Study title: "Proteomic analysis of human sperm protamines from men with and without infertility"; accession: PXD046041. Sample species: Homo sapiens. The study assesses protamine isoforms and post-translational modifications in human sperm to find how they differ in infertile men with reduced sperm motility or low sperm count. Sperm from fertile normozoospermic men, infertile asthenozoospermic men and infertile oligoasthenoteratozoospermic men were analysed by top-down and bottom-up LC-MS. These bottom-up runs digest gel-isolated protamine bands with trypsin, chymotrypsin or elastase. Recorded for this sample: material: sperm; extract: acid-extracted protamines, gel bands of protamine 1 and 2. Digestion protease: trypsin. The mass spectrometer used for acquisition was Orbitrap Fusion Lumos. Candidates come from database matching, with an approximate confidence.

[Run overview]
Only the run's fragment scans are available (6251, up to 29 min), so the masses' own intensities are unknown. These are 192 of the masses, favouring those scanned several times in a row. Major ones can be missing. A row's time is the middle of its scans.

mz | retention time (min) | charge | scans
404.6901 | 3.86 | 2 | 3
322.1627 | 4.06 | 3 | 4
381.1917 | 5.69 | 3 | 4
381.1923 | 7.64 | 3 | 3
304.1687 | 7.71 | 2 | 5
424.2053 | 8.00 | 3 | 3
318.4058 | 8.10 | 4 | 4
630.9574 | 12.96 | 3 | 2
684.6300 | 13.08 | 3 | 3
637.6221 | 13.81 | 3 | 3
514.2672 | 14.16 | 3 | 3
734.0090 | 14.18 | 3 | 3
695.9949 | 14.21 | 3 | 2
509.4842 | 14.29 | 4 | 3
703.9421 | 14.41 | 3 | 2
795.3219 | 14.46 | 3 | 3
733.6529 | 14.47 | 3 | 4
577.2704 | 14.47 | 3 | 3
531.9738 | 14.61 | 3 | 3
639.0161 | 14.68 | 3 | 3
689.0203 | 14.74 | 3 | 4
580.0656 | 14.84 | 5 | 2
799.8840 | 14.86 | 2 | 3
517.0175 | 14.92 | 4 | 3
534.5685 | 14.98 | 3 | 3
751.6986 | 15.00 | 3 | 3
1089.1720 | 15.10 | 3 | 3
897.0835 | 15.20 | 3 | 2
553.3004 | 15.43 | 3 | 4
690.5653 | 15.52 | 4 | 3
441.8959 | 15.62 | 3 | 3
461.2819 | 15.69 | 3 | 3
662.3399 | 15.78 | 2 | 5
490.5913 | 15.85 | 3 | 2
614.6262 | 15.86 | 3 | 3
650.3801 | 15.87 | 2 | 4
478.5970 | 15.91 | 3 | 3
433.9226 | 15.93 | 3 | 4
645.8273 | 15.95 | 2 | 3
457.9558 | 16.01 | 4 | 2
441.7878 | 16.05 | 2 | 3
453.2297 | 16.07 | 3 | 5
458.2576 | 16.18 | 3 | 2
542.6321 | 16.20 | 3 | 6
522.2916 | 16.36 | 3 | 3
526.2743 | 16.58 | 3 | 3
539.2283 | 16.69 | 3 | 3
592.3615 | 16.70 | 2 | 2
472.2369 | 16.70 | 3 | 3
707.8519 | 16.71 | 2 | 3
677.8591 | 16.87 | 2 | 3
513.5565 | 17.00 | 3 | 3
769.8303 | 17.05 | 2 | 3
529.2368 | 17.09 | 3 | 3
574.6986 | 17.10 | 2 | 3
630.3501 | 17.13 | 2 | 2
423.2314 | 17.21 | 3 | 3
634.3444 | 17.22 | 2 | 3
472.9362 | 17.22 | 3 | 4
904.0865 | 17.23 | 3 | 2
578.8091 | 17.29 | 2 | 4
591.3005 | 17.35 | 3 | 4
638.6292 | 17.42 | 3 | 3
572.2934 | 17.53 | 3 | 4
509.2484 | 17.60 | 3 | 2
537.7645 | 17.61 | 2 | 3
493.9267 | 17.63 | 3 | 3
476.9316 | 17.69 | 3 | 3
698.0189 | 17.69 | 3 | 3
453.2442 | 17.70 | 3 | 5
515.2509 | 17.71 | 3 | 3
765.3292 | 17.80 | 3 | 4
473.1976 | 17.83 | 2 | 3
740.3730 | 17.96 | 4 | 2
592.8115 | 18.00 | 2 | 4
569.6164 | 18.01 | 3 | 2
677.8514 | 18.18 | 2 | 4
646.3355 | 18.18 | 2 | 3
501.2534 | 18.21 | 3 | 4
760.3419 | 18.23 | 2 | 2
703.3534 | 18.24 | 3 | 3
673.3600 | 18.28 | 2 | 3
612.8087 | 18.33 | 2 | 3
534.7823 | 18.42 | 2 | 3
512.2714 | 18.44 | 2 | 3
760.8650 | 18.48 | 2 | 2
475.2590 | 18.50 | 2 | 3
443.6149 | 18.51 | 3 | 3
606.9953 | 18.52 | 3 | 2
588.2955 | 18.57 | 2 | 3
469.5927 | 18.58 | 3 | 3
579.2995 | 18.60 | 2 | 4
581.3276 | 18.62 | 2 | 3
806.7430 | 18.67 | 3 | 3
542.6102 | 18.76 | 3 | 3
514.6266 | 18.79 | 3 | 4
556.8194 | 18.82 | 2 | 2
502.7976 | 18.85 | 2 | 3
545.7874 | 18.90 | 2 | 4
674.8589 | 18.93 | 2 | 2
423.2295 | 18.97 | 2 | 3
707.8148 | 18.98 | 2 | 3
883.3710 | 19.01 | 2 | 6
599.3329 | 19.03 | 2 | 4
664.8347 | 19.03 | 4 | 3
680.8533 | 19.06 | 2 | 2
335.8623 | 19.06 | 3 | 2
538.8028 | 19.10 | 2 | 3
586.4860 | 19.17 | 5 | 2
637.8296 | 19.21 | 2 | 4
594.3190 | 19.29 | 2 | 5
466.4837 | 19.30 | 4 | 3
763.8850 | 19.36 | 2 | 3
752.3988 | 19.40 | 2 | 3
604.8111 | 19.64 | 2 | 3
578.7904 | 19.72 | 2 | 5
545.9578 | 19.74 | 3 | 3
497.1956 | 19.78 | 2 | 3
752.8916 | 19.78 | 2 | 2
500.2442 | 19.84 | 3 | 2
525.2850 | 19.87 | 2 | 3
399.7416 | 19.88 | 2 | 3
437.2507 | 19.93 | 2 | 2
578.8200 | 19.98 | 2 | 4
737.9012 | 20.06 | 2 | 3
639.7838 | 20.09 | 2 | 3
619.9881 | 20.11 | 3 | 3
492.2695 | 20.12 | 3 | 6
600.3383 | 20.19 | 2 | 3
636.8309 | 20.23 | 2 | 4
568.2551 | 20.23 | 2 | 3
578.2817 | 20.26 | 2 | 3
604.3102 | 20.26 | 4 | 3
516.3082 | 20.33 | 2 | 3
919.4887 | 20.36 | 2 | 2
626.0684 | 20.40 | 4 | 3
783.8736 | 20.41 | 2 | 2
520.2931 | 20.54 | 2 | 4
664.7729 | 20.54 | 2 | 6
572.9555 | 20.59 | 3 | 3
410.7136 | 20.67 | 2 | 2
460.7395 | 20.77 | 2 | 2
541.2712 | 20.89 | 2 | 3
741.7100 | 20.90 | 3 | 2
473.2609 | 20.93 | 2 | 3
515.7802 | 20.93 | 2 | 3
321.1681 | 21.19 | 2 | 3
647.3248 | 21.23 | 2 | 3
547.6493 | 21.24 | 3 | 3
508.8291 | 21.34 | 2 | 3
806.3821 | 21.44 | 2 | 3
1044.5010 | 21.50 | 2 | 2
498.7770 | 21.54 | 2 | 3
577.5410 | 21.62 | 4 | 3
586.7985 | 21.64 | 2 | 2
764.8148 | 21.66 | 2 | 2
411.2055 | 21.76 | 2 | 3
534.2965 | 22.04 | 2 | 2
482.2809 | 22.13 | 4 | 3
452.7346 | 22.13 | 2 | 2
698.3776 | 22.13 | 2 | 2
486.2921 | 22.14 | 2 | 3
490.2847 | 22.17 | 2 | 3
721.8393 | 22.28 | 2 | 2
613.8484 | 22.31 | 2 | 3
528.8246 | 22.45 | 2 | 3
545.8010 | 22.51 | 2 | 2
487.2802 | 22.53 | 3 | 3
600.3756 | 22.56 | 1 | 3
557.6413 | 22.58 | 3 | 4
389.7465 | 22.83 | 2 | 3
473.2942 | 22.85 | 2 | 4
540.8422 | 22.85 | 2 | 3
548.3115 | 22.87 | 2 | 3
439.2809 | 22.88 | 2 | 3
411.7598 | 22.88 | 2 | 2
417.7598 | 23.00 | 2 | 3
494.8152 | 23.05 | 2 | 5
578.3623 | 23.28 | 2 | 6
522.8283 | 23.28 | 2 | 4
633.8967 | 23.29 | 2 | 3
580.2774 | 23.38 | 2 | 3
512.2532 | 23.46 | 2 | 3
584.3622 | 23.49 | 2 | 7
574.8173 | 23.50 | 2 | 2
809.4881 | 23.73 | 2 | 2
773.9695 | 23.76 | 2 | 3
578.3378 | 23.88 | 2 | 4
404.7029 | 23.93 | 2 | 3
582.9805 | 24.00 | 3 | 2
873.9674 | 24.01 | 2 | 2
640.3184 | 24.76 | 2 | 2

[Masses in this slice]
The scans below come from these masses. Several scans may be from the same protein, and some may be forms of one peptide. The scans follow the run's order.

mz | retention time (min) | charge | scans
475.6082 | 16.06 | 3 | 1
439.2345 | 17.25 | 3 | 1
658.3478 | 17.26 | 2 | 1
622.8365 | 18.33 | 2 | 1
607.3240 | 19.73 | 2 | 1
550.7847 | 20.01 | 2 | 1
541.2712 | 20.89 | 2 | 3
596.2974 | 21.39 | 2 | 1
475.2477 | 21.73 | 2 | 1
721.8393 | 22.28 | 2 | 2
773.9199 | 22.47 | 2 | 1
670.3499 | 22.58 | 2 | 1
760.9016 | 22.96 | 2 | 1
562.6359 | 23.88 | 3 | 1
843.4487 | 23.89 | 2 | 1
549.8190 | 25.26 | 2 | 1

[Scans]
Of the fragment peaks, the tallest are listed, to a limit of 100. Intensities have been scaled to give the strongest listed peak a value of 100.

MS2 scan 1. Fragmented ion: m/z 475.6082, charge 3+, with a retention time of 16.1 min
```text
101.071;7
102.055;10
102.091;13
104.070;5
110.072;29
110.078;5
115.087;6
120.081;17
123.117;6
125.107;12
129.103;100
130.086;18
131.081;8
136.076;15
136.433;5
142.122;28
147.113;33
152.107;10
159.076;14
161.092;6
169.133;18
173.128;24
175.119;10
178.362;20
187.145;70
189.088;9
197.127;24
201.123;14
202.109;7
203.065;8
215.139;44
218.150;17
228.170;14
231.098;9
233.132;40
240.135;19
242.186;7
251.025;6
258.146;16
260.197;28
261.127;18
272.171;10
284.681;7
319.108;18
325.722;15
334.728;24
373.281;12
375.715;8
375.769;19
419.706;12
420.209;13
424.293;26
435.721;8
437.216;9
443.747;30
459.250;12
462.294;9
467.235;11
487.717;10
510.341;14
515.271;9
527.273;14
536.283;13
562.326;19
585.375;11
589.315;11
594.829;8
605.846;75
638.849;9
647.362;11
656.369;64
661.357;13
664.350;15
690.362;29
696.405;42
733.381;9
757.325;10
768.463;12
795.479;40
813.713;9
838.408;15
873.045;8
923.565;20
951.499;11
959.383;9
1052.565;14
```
Fragment matches: E immonium at 102.055; H immonium at 110.072; y1-H2O at 129.103; y1-NH3 at 130.086; y1 at 147.113; y3^2+ at 187.145; b2-H2O at 197.127; b2 at 215.139; y2-H2O at 242.186; y2 at 260.197; y3 at 373.281; int. GEHI at 437.216; y8^2+ at 462.294; y4 at 510.341; y10^2+ at 562.326; y11^2+ at 605.846; y12-H2O^2+ at 647.362; y12^2+ at 656.369; y6 at 696.405; y7 at 795.479; y8 at 923.565
Best candidate: LTSAEKVGEHILK
Probability: 0.99
Protein: A-kinase anchor protein 4 (AKAP4, Q5JQC9)

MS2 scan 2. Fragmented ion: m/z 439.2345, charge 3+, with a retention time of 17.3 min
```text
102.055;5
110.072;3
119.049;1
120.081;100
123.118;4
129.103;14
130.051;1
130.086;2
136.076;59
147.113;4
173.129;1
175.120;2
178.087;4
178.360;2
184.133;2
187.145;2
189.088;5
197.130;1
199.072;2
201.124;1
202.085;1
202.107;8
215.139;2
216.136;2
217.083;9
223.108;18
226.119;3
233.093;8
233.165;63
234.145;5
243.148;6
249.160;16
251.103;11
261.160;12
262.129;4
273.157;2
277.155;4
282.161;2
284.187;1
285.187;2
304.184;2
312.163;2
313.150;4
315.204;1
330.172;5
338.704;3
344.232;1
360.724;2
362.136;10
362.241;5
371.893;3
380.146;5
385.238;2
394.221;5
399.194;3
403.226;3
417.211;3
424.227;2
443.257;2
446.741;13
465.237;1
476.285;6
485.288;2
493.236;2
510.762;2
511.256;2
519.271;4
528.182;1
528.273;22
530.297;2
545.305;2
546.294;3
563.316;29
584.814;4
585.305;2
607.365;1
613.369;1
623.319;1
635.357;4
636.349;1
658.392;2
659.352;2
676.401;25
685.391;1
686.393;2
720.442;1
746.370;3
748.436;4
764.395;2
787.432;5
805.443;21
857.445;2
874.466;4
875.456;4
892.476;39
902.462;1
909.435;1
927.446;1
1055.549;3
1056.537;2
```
Fragment matches: E immonium at 102.055; F immonium at 120.081; y1-H2O at 129.103; y1-NH3 at 130.086; Y immonium at 136.076; y1 at 147.113; int. LS-CO at 173.129; int. SE-CO at 189.088; int. SE-H2O at 199.072; int. LS at 201.124; int. SN at 202.085; y2-H2O at 216.136; int. SE at 217.083; int. YS-CO at 223.108; int. YS-H2O at 233.093; a2 at 233.165; y2 at 234.145; b2-H2O at 243.148; int. LY-CO at 249.160; int. YS at 251.103; b2 at 261.160; y5-H2O^2+ at 273.157; int. LY at 277.155; y5^2+ at 282.161; y6^2+ at 338.704; y3-H2O at 344.232; int. YSE-H2O at 362.136; y3 at 362.241; int. YSE at 380.146; y7-H2O^2+ at 394.221; y7^2+ at 403.226; int. SNKS at 417.211; b3 at 424.227; y8^2+ at 446.741; y4 at 476.285; b4 at 511.256; y9-H2O^2+ at 519.271; y9^2+ at 528.273; y5-H2O at 545.305; y5-NH3 at 546.294; y5 at 563.316; y10^2+ at 584.814; y6-H2O at 658.392; y6 at 676.401; y7-H2O at 787.432; y7 at 805.443; y8-H2O at 874.466; y8-NH3 at 875.456; y8 at 892.476; y9 at 1055.549
Best candidate: FLYSELSNKSK
Probability: 0.99
Protein: A-kinase anchor protein 4 (AKAP4, Q5JQC9)

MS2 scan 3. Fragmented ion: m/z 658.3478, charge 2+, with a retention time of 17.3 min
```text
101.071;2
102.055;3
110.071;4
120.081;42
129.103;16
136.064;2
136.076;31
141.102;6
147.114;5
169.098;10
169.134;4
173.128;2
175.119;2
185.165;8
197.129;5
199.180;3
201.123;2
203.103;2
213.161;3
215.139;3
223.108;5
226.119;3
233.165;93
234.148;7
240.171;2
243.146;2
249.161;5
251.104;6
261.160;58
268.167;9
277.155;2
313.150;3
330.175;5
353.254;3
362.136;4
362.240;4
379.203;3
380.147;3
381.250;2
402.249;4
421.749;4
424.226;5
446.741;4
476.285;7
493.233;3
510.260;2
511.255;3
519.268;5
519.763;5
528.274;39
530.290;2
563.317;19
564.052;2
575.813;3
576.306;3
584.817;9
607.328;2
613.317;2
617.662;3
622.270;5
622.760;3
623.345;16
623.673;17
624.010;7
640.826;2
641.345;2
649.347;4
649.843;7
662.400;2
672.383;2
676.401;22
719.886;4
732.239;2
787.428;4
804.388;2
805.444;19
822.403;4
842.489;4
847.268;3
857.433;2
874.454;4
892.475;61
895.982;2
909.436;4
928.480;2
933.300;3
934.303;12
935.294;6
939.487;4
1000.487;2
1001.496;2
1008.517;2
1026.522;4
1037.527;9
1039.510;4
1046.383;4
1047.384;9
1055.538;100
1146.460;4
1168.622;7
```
The same neutral mass as scan 2, in a different charge state and at about the same time. Recurring here: that scan's y5, y6, y7, y8, y8^2+, y9, y9^2+ and y10^2+.
Fragment matches: E immonium at 102.055; F immonium at 120.081; y1-H2O at 129.103; Y immonium at 136.076; y1 at 147.114; int. LS-CO at 173.128; int. LS at 201.123; int. YS-CO at 223.108; a2 at 233.165; y2 at 234.148; int. NK at 243.146; int. LY-CO at 249.161; int. YS at 251.104; b2 at 261.160; int. LY at 277.155; int. YSE-H2O at 362.136; y3 at 362.240; int. YSE at 380.147; b3 at 424.226; y8^2+ at 446.741; y4 at 476.285; int. LYSE at 493.233; b4 at 511.255; y9-H2O^2+ at 519.268; y9-NH3^2+ at 519.763; y9^2+ at 528.274; y5 at 563.317; y10-H2O^2+ at 575.813; y10-NH3^2+ at 576.306; y10^2+ at 584.817; parent-H2O^2+ at 649.347; parent-NH3^2+ at 649.843; y6 at 676.401; y7-H2O at 787.428; y7 at 805.444; b7-H2O at 822.403; y8 at 892.475; y9-H2O at 1037.527; y9 at 1055.538; y10 at 1168.622
Best candidate: FLYSELSNKSK
Probability: 0.99
Protein: A-kinase anchor protein 4 (AKAP4, Q5JQC9)

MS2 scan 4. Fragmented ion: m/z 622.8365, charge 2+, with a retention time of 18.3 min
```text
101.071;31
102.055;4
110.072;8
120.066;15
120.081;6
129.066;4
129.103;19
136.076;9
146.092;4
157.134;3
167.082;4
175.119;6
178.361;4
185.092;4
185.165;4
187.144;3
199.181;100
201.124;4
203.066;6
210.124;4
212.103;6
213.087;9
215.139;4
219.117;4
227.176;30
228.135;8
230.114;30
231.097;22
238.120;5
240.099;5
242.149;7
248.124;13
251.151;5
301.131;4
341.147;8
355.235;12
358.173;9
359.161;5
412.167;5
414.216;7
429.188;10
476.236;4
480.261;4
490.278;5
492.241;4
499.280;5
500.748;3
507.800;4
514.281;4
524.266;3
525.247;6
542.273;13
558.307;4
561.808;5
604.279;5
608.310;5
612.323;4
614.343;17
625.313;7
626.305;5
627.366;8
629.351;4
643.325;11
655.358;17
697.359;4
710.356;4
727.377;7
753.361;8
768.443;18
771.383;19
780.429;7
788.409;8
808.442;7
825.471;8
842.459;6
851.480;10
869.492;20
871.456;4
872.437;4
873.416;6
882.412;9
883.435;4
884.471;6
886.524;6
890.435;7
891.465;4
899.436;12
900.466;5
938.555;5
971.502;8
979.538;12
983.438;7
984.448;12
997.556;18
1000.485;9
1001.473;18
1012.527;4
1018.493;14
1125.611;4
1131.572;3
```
Fragment matches: Q immonium at 101.071; y1-H2O at 102.055; H immonium at 110.072; y1 at 120.066; Y immonium at 136.076; int. LT-CO at 187.144; a2 at 199.181; int. LT at 215.139; b2 at 227.176; y2-H2O at 230.114; y2-NH3 at 231.097; int. IQ at 242.149; y2 at 248.124; int. HL at 251.151; int. YH at 301.131; b3 at 355.235; y3-H2O at 358.173; y3-NH3 at 359.161; int. YHL at 414.216; int. QYH at 429.188; int. HLTQ at 480.261; b8-H2O^2+ at 490.278; b8^2+ at 499.280; y8-H2O^2+ at 500.748; int. IQYH at 542.273; a5 at 627.366; b5 at 655.358; y6-NH3 at 710.356; y6 at 727.377; b6 at 768.443; b7-H2O at 851.480; b7 at 869.492; y7-H2O at 872.437; y7-NH3 at 873.416; y7 at 890.435; b8-H2O at 979.538; b8 at 997.556; y8-H2O at 1000.485; y8-NH3 at 1001.473; y8 at 1018.493; b9 at 1125.611; y9 at 1131.572
Best candidate: LIQYHLTQQT
Probability: 0.99
Protein: A-kinase anchor protein 4 (AKAP4, Q5JQC9)

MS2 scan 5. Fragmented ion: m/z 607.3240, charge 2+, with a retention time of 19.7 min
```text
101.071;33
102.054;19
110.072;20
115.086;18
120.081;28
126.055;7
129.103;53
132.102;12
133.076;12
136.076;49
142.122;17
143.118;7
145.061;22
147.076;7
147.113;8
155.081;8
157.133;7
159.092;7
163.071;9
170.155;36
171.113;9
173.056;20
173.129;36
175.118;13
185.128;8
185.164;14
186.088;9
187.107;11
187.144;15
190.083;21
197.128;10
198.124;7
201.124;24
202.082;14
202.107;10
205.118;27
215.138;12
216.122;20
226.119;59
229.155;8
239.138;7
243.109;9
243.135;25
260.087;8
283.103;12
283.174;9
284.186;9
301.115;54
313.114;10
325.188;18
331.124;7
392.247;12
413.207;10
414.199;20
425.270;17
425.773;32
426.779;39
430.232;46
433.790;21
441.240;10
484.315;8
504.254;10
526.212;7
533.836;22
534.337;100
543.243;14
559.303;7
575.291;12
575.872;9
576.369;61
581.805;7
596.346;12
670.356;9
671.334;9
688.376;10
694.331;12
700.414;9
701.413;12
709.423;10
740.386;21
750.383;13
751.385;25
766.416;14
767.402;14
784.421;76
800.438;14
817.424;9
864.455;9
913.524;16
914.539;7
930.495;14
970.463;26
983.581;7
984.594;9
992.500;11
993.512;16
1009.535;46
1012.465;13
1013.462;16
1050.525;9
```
Fragment matches: Q immonium at 101.071; E immonium at 102.054; a2 at 145.061; b2 at 173.056; y2-H2O at 187.107; y2 at 205.118; b3-H2O at 283.103; b3 at 301.115; int. PQV at 325.188; y4-NH3 at 413.207; b4 at 414.199; y4 at 430.232; b8^2+ at 441.240; int. LEKL at 484.315; b5-NH3 at 526.212; b5 at 543.243; b6 at 671.334; b7-H2O at 766.416; b7-NH3 at 767.402; b7 at 784.421; y7 at 800.438; b8-NH3 at 864.455; y8 at 913.524; b9-NH3 at 992.500; b9 at 1009.535
Best candidate: DGQLEKLPQVS
Probability: 0.99
Protein: A-kinase anchor protein 4 (AKAP4, Q5JQC9)

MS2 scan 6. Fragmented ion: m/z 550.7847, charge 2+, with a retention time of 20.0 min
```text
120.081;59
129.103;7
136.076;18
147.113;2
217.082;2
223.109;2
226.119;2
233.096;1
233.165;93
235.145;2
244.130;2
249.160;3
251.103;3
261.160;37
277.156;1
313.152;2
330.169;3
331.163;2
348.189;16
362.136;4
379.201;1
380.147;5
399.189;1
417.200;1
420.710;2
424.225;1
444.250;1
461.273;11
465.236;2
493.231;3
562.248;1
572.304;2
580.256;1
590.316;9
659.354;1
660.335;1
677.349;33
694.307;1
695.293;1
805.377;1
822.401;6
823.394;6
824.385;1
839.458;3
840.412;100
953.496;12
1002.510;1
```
Compared with scan 3, the neutral mass is about 215.13 Da lighter. Shared peaks include scan 3's b2, b3 and y1. Shifted by that mass, divided by the ion's charge: that scan's y5 to 348.189 (y3 here), y6 to 461.273 (y4 here), y7 to 590.316 (y5 here), y8 to 677.349 (y6 here), y9^2+ to 420.710 (y7^2+ here).
Fragment matches: F immonium at 120.081; y1-H2O at 129.103; Y immonium at 136.076; y1 at 147.113; int. SE at 217.082; int. YS-CO at 223.109; a2 at 233.165; y2-NH3 at 244.130; int. LY-CO at 249.160; int. YS at 251.103; b2 at 261.160; int. LY at 277.156; y6-H2O^2+ at 330.169; y3-NH3 at 331.163; y3 at 348.189; int. YSE-H2O at 362.136; int. YSE at 380.147; int. SELS at 417.200; y7^2+ at 420.710; b3 at 424.225; y4-NH3 at 444.250; y4 at 461.273; int. LYSE at 493.231; y5-H2O at 572.304; y5 at 590.316; y6 at 677.349; b7-H2O at 822.401; b7 at 840.412; y8 at 953.496
Best candidate: FLYSELSNK
Probability: 0.99
Protein: A-kinase anchor protein 4 (AKAP4, Q5JQC9)

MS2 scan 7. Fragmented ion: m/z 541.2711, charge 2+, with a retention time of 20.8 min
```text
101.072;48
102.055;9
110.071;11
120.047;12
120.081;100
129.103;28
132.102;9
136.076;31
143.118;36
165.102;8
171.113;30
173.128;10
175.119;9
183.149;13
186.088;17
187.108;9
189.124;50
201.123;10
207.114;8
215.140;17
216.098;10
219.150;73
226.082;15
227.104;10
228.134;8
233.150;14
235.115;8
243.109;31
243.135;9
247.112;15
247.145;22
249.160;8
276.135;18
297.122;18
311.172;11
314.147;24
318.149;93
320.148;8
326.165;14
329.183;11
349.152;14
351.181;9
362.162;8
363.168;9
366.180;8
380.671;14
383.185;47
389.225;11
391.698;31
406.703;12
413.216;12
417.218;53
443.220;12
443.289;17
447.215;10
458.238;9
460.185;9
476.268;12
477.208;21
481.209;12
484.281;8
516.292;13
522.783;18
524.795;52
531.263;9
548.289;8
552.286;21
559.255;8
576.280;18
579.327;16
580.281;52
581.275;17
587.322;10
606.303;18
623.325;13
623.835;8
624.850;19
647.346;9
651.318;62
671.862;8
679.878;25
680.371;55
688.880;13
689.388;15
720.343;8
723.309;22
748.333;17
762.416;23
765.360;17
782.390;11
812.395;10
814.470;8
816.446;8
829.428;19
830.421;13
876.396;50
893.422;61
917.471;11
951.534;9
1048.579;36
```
Fragment matches: Q immonium at 101.072; Y immonium at 136.076; a2 at 143.118; b2 at 171.113; y2 at 189.124; int. ANQ at 314.147; b3 at 318.149; int. YAN at 349.152; a4 at 389.225; y4-H2O at 413.216; b4 at 417.218; int. YANQ at 477.208; int. M[Oxidation]VYA at 481.209; a5 at 552.286; b5 at 580.281; b6-CH4SO at 587.322; a6 at 623.325; b6 at 651.318; b7-NH3 at 748.333; b7 at 765.360; b8-NH3 at 876.396; b8 at 893.422
Best candidate: GLM[Oxidation]VYANQVA
Probability: 0.99
Protein: A-kinase anchor protein 4 (AKAP4, Q5JQC9)

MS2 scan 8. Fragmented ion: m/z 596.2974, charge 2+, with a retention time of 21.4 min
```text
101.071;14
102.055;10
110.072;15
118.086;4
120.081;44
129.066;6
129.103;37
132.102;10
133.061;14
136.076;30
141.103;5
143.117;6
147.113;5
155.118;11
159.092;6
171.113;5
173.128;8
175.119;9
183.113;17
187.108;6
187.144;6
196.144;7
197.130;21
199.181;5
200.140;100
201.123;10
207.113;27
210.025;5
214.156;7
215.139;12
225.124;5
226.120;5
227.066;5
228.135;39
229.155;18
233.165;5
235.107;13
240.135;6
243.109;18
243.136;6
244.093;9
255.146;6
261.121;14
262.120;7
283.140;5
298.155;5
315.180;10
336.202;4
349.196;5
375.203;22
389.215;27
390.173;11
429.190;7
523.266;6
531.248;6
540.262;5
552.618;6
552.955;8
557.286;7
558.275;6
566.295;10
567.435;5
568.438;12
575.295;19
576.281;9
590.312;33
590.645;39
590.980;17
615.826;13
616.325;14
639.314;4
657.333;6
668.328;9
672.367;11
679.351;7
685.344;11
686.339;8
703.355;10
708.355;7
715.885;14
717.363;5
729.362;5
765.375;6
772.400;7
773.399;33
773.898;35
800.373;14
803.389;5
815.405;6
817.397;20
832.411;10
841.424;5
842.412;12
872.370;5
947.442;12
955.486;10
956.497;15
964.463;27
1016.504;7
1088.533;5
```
Fragment matches: Q immonium at 101.071; F immonium at 120.081; y1 at 133.061; W immonium at 159.092; a2 at 200.140; b2 at 228.135; y2-H2O at 243.109; y2-NH3 at 244.093; y2 at 261.121; b3 at 375.203; y3 at 389.215; int. NQW at 429.190; y4-H2O at 557.286; y4 at 575.295; y5 at 703.355; y6-NH3 at 800.373; b6 at 803.389; y6 at 817.397; y7-NH3 at 947.442; y7 at 964.463
Best candidate: NLFNQWKQN
Probability: 0.99
Protein: A-kinase anchor protein 4 (AKAP4, Q5JQC9)

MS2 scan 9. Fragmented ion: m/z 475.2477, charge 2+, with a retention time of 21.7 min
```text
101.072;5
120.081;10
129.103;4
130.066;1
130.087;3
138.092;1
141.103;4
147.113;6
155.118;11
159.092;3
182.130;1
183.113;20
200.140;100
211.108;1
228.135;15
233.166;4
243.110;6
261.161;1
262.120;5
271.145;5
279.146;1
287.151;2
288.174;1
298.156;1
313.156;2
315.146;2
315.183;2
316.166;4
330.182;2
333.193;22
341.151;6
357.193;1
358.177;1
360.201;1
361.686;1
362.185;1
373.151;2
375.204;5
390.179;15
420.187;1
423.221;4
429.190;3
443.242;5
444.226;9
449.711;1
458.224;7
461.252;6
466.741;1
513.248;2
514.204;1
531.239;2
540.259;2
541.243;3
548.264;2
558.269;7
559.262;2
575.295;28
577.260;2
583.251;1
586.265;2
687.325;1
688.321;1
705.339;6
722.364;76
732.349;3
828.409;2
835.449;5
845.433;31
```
Against scan 8, the neutral mass is about 242.10 Da lighter. Recurring here: scan 8's b2 and b3. Shifted by that mass: that scan's y3 to 147.113 (y1 here), y4 to 333.193 (y2 here), y5 to 461.252 (y3 here), y6 to 575.295 (y4 here), y7 to 722.364 (y5 here).
Fragment matches: Q immonium at 101.072; F immonium at 120.081; y1-H2O at 129.103; y1-NH3 at 130.087; y1 at 147.113; W immonium at 159.092; a2 at 200.140; b2-NH3 at 211.108; b2 at 228.135; int. LF-CO at 233.166; int. NQ at 243.110; int. LF at 261.161; int. FN at 262.120; int. QW-CO at 287.151; int. QW at 315.146; y2-H2O at 315.183; y2-NH3 at 316.166; y2 at 333.193; b3-H2O at 357.193; b3-NH3 at 358.177; y5^2+ at 361.686; b3 at 375.204; int. FNQ at 390.179; int. NQW at 429.190; y3-H2O at 443.242; y3-NH3 at 444.226; y3 at 461.252; parent-NH3^2+ at 466.741; y4-NH3 at 558.269; y4 at 575.295; y5-NH3 at 705.339; y5 at 722.364; y6 at 835.449
Best candidate: NLFNQWK
Probability: 0.99
Protein: A-kinase anchor protein 4 (AKAP4, Q5JQC9)

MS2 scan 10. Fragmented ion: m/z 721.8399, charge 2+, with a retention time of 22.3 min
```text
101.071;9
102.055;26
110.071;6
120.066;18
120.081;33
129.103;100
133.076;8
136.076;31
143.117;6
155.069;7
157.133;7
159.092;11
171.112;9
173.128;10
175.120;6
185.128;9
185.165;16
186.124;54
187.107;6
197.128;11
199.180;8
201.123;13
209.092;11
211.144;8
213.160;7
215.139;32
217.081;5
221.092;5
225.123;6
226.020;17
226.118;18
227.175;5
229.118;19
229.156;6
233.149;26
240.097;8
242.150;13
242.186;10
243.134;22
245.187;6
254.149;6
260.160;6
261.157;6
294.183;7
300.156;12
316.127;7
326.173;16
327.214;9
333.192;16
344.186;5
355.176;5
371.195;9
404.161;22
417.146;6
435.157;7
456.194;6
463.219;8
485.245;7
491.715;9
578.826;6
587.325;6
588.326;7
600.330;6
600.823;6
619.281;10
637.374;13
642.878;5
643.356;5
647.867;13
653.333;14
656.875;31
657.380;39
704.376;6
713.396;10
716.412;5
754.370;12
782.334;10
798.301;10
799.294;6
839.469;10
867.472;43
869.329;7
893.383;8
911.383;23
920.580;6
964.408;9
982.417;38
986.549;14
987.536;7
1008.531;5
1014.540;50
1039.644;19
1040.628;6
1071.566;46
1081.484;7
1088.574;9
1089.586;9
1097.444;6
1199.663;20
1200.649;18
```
Fragment matches: y1-H2O at 102.055; y1 at 120.066; Y immonium at 136.076; a2 at 157.133; b2 at 185.128; y2-H2O at 215.139; y2 at 233.149; b3-H2O at 254.149; y3-H2O at 344.186; b6 at 619.281; b7 at 782.334; b8-H2O at 893.383; b8 at 911.383; b9-H2O at 964.408; b9 at 982.417; b10 at 1081.484
Best candidate: IASEM[Oxidation]AYEAVELT
Probability: 0.99
Protein: A-kinase anchor protein 4 (AKAP4, Q5JQC9)

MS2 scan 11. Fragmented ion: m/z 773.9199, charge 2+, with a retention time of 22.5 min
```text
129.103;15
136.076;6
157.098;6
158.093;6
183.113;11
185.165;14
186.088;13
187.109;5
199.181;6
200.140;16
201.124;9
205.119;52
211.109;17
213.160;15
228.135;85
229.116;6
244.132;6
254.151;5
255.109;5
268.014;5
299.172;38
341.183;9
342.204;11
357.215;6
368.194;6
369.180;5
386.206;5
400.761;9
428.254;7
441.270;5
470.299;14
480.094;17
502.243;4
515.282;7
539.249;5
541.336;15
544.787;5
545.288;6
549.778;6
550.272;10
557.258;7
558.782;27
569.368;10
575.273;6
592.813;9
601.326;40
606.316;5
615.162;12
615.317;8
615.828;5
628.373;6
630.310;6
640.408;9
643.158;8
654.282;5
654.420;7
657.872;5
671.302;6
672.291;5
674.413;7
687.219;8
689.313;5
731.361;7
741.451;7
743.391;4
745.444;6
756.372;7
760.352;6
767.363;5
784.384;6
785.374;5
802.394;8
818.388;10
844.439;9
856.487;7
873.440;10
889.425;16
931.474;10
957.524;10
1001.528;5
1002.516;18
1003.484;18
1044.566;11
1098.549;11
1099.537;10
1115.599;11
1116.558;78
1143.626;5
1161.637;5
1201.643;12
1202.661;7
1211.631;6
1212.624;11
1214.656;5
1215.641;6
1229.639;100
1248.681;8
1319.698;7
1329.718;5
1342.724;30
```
Fragment matches: int. NA-CO at 158.093; int. SL-H2O at 183.113; int. IV-CO at 185.165; int. NA at 186.088; y2-H2O at 187.109; a2 at 200.140; int. SL at 201.124; y2 at 205.119; b2-NH3 at 211.109; int. IV at 213.160; b2 at 228.135; int. KD at 244.132; b3 at 299.172; int. DLI at 342.204; int. KDL at 357.215; b4-H2O at 368.194; b4-NH3 at 369.180; b4 at 386.206; int. LAKD at 428.254; int. DLIV at 441.270; int. KDLI at 470.299; b11-H2O^2+ at 549.778; b11-NH3^2+ at 550.272; b11^2+ at 558.782; b12-H2O^2+ at 606.316; b12^2+ at 615.317; y12-H2O^2+ at 615.828; b7-H2O at 671.302; b7-NH3 at 672.291; y6 at 674.413; b7 at 689.313; y7 at 745.444; b8-H2O at 784.384; b8-NH3 at 785.374; b8 at 802.394; b9 at 873.440; b10 at 1001.528; b11-H2O at 1098.549; b11-NH3 at 1099.537; b11 at 1116.558; y11-H2O at 1143.626; y11 at 1161.637; a12 at 1201.643; b12-H2O at 1211.631; b12-NH3 at 1212.624; b12 at 1229.639; y12 at 1248.681; y13 at 1319.698; b13 at 1342.724
Best candidate: INASTDSLAKDLIVS
Probability: 0.99
Protein: A-kinase anchor protein 4 (AKAP4, Q5JQC9)

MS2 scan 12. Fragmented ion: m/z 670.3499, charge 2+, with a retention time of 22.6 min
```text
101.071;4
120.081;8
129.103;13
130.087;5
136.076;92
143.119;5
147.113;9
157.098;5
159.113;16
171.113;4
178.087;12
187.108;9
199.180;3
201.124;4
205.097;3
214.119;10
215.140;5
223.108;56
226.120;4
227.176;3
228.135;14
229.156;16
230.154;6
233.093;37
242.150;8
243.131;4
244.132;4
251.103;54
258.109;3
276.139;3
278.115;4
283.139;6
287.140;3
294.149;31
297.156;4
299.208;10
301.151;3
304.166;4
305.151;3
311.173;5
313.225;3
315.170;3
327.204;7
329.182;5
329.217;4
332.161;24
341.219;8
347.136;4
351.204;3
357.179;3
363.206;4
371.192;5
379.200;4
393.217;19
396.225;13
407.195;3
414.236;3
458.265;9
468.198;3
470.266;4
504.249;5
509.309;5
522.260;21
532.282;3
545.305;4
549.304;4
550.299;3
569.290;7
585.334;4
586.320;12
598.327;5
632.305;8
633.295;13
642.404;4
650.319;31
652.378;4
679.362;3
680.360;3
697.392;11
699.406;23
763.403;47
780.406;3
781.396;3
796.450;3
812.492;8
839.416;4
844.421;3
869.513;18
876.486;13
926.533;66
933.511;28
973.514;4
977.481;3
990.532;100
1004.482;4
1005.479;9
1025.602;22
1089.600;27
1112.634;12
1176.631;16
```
Fragment matches: Q immonium at 101.071; y1-H2O at 129.103; y1-NH3 at 130.087; Y immonium at 136.076; int. GL-CO at 143.119; y1 at 147.113; int. VG at 157.098; int. SV-CO at 159.113; int. GL at 171.113; int. SV at 187.108; int. LL-CO at 199.180; int. VGG at 214.119; a2 at 223.108; int. SVG-H2O at 226.120; int. LL at 227.176; int. GGL at 228.135; b2-H2O at 233.093; int. LQ at 242.150; int. SVG at 244.132; b2 at 251.103; int. QE at 258.109; y2-H2O at 276.139; y2 at 294.149; int. SVGG at 301.151; int. VGGL at 327.204; y3-CH4SO at 329.217; b3-H2O at 332.161; int. GGLL at 341.219; int. QEV at 357.179; int. LQE at 371.192; a4 at 379.200; y3 at 393.217; b4 at 407.195; y4-CH4SO at 458.265; int. LQEV at 470.266; y4-H2O at 504.249; y4 at 522.260; y10^2+ at 545.305; y5-CH4SO at 586.320; y5-H2O at 632.305; y5-NH3 at 633.295; y5 at 650.319; y6-CH4SO at 699.406; y6 at 763.403; y7-CH4SO at 812.492; y8-CH4SO at 869.513; y7 at 876.486; y9-CH4SO at 926.533; y8 at 933.511; y9 at 990.532; y10-CH4SO at 1025.602; y10 at 1089.600; y11-CH4SO at 1112.634; y11 at 1176.631
Best candidate: YSVGGLLQEVM[Oxidation]K
Probability: 0.99
Protein: A-kinase anchor protein 4 (AKAP4, Q5JQC9)

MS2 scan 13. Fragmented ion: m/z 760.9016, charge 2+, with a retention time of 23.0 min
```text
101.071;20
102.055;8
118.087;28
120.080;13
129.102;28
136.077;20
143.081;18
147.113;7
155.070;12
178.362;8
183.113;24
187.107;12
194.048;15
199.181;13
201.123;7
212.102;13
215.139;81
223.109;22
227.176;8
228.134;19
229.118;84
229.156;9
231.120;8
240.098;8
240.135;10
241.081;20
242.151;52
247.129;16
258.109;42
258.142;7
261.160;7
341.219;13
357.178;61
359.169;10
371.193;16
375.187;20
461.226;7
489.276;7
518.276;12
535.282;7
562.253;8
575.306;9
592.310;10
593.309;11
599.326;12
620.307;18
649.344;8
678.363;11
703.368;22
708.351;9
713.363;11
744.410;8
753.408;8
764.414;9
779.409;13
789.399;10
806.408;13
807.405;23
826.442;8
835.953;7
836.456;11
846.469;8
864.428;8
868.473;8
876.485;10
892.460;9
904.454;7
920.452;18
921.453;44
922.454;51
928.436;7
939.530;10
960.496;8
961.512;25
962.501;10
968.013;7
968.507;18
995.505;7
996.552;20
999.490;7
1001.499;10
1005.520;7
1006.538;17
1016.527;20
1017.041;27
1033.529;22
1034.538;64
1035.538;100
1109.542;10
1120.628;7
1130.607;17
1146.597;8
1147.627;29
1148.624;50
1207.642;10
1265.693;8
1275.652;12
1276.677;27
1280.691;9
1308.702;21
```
Fragment matches: Q immonium at 101.071; E immonium at 102.055; y1 at 118.087; Y immonium at 136.077; b2 at 143.081; y2-H2O at 229.118; y2 at 247.129; y3-H2O at 357.178; y3 at 375.187; a6 at 592.310; b6 at 620.307; b8 at 806.408; b10 at 920.452; b11 at 1033.529; b12 at 1146.597
Best candidate: AAEKGYSVGGLLQEV
Probability: 0.99
Protein: A-kinase anchor protein 4 (AKAP4, Q5JQC9)

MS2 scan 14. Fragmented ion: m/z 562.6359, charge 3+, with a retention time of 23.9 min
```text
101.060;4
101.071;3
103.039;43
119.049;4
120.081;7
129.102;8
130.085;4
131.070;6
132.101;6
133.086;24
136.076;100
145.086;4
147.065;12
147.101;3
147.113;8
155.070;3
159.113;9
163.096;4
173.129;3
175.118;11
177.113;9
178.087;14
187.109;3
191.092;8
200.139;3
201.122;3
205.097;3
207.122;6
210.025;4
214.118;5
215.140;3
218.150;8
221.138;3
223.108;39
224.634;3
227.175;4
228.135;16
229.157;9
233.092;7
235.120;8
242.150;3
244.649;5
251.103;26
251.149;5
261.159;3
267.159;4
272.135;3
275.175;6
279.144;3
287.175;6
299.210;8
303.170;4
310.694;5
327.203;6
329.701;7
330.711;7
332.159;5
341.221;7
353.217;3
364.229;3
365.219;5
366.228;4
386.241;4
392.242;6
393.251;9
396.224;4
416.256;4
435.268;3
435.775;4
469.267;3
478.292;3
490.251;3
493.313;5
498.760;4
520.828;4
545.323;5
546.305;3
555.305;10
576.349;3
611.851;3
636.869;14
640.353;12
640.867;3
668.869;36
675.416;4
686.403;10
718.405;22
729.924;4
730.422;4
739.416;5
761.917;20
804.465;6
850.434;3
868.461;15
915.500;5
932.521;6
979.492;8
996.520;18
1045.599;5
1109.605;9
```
Compared with scan 12, this peptide measures about 346.20 Da heavier. Recurring here: that scan's b2 and y1. Shifted by that mass: scan 12's y2 to 640.353 (y5 here), y3 to 739.416 (y6 here), y4 to 868.461 (y7 here), y5 to 996.520 (y8 here), y6 to 1109.605 (y9 here).
Fragment matches: Q immonium at 101.071; F immonium at 120.081; y1-H2O at 129.102; y1-NH3 at 130.085; Y immonium at 136.076; y1 at 147.113; int. SV-CO at 159.113; int. SV at 187.109; y2-H2O at 200.139; y2-NH3 at 201.122; int. VGG at 214.118; y2 at 218.150; a2 at 223.108; int. LL at 227.175; int. GGL at 228.135; b2-H2O at 233.092; int. LQ at 242.150; b2 at 251.103; int. VGGL at 327.203; b3-H2O at 332.159; int. GGLL at 341.221; y3 at 365.219; y8-NH3^2+ at 490.251; y4 at 493.313; y8^2+ at 498.760; y9-H2O^2+ at 546.305; y9^2+ at 555.305; y5-CH4SO at 576.349; y10^2+ at 611.851; y12-CH4SO^2+ at 636.869; y5 at 640.353; y12^2+ at 668.869; y6-CH4SO at 675.416; y13-CH4SO^2+ at 686.403; y13^2+ at 718.405; y14-CH4SO^2+ at 729.924; y14-CH4SO^2+ iso1 at 730.422; y6 at 739.416; y14^2+ at 761.917; y7-CH4SO at 804.465; y7 at 868.461; y8-CH4SO at 932.521; y8-NH3 at 979.492; y8 at 996.520; y9-CH4SO at 1045.599; y9 at 1109.605
Best candidate: YSVGGLLQEVM[Oxidation]KFAK
Probability: 0.99
Protein: A-kinase anchor protein 4 (AKAP4, Q5JQC9)

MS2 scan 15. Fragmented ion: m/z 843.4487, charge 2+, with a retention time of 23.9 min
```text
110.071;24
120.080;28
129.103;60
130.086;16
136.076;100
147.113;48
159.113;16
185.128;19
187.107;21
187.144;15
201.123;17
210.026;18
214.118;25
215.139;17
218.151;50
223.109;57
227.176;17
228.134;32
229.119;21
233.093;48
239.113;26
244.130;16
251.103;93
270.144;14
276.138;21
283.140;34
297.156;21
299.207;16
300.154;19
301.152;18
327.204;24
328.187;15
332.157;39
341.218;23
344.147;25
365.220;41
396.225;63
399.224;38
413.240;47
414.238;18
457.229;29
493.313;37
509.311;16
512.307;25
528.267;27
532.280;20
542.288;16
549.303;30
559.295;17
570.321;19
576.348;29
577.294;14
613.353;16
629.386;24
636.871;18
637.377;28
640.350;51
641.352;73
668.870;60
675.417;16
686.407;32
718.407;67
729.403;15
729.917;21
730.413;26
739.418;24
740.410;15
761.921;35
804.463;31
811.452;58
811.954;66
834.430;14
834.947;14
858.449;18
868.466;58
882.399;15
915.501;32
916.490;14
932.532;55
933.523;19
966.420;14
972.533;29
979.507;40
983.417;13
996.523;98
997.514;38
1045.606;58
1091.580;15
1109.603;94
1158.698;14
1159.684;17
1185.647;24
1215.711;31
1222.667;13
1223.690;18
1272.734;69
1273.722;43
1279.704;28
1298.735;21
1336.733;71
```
The same neutral mass as scan 14, in a different charge state and at about the same time. Recurring here: that scan's y5, y6, y7, y8, y9, y12^2+, y13^2+ and y14^2+.
Fragment matches: F immonium at 120.080; y1-H2O at 129.103; y1-NH3 at 130.086; Y immonium at 136.076; y1 at 147.113; int. SV-CO at 159.113; int. SV at 187.107; y2-NH3 at 201.123; int. VGG at 214.118; y2 at 218.151; a2 at 223.109; int. LL at 227.176; int. GGL at 228.134; int. EV at 229.119; b2-H2O at 233.093; int. SVG at 244.130; b2 at 251.103; int. M[Oxidation]K at 276.138; int. SVGG at 301.152; int. VGGL at 327.204; b3-H2O at 332.157; int. GGLL at 341.218; y3 at 365.220; y4 at 493.313; a6 at 549.303; b6-H2O at 559.295; y5-CH4SO at 576.348; b6 at 577.294; y12-CH4SO^2+ at 636.871; y5 at 640.350; y12^2+ at 668.870; y6-CH4SO at 675.417; y13-CH4SO^2+ at 686.407; y13^2+ at 718.407; y14-CH4SO^2+ at 729.917; y14-CH4SO^2+ iso1 at 730.413; y6 at 739.418; y14^2+ at 761.921; y7-CH4SO at 804.463; parent-CH4SO^2+ at 811.452; parent-CH4SO^2+ iso1 at 811.954; parent-H2O^2+ at 834.430; parent-NH3^2+ at 834.947; y7 at 868.466; y8-NH3 at 979.507; y8 at 996.523; y9-CH4SO at 1045.606; y9-H2O at 1091.580; y9 at 1109.603; y10-CH4SO at 1158.698; y11-CH4SO at 1215.711; y10 at 1222.667; y12-CH4SO at 1272.734; y11 at 1279.704; y12 at 1336.733
Best candidate: YSVGGLLQEVM[Oxidation]KFAK
Probability: 0.99
Protein: A-kinase anchor protein 4 (AKAP4, Q5JQC9)

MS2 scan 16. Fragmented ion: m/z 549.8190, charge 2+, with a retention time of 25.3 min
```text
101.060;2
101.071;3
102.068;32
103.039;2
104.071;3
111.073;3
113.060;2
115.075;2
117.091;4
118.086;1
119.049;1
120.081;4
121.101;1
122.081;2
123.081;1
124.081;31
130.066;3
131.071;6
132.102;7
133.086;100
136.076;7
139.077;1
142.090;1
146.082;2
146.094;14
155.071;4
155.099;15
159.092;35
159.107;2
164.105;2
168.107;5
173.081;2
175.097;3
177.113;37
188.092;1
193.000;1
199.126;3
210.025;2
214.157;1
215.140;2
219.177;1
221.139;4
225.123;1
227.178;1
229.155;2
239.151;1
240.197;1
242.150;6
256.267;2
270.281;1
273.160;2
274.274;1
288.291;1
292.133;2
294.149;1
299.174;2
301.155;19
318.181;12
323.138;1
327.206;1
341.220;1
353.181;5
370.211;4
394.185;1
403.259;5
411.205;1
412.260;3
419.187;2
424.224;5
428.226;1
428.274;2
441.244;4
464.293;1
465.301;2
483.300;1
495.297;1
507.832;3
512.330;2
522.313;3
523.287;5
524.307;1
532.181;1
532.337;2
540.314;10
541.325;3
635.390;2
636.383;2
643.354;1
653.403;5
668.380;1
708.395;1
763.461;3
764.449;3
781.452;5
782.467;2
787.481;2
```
Fragment matches: a1 at 101.071; y1 at 132.102; W immonium at 159.092; a2 at 214.157; b2-NH3 at 225.123; b2 at 242.150; int. QAV at 299.174; y2 at 318.181; int. VLQ at 341.220; b3-NH3 at 353.181; b3 at 370.211; b4-NH3 at 424.224; b4 at 441.244; b5-H2O at 522.313; b5-NH3 at 523.287; b5 at 540.314; b6-H2O at 635.390; b6-NH3 at 636.383; b6 at 653.403; b7 at 781.452
Best candidate: QLQAVLQWI
Probability: 0.99
Protein: A-kinase anchor protein 4 (AKAP4, Q5JQC9)

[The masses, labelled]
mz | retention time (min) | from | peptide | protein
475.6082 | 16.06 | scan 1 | LTSAEKVGEHILK | AKAP4
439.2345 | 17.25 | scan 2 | FLYSELSNKSK | AKAP4
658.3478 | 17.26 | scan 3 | FLYSELSNKSK | AKAP4
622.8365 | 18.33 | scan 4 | LIQYHLTQQT | AKAP4
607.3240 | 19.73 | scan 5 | DGQLEKLPQVS | AKAP4
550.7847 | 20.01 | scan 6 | FLYSELSNK | AKAP4
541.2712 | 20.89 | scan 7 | GLM[Oxidation]VYANQVA | AKAP4
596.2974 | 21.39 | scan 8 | NLFNQWKQN | AKAP4
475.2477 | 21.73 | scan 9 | NLFNQWK | AKAP4
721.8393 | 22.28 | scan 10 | IASEM[Oxidation]AYEAVELT | AKAP4
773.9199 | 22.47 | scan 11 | INASTDSLAKDLIVS | AKAP4
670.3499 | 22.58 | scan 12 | YSVGGLLQEVM[Oxidation]K | AKAP4
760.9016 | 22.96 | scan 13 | AAEKGYSVGGLLQEV | AKAP4
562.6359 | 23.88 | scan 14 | YSVGGLLQEVM[Oxidation]KFAK | AKAP4
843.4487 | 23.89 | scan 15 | YSVGGLLQEVM[Oxidation]KFAK | AKAP4
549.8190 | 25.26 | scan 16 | QLQAVLQWI | AKAP4

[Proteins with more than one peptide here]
- Scans 1, 2, 3, 4, 5, 6, 7, 8, 9, 10, 11, 12, 13, 14, 15 and 16: 14 peptides of A-kinase anchor protein 4 (AKAP4, Q5JQC9). These scans cover residues 270-282, 301-311, 332-341, 410-418, 490-502, 533-547, 551-560, 773-781, 798-808 and 811-830 of its 854 residues.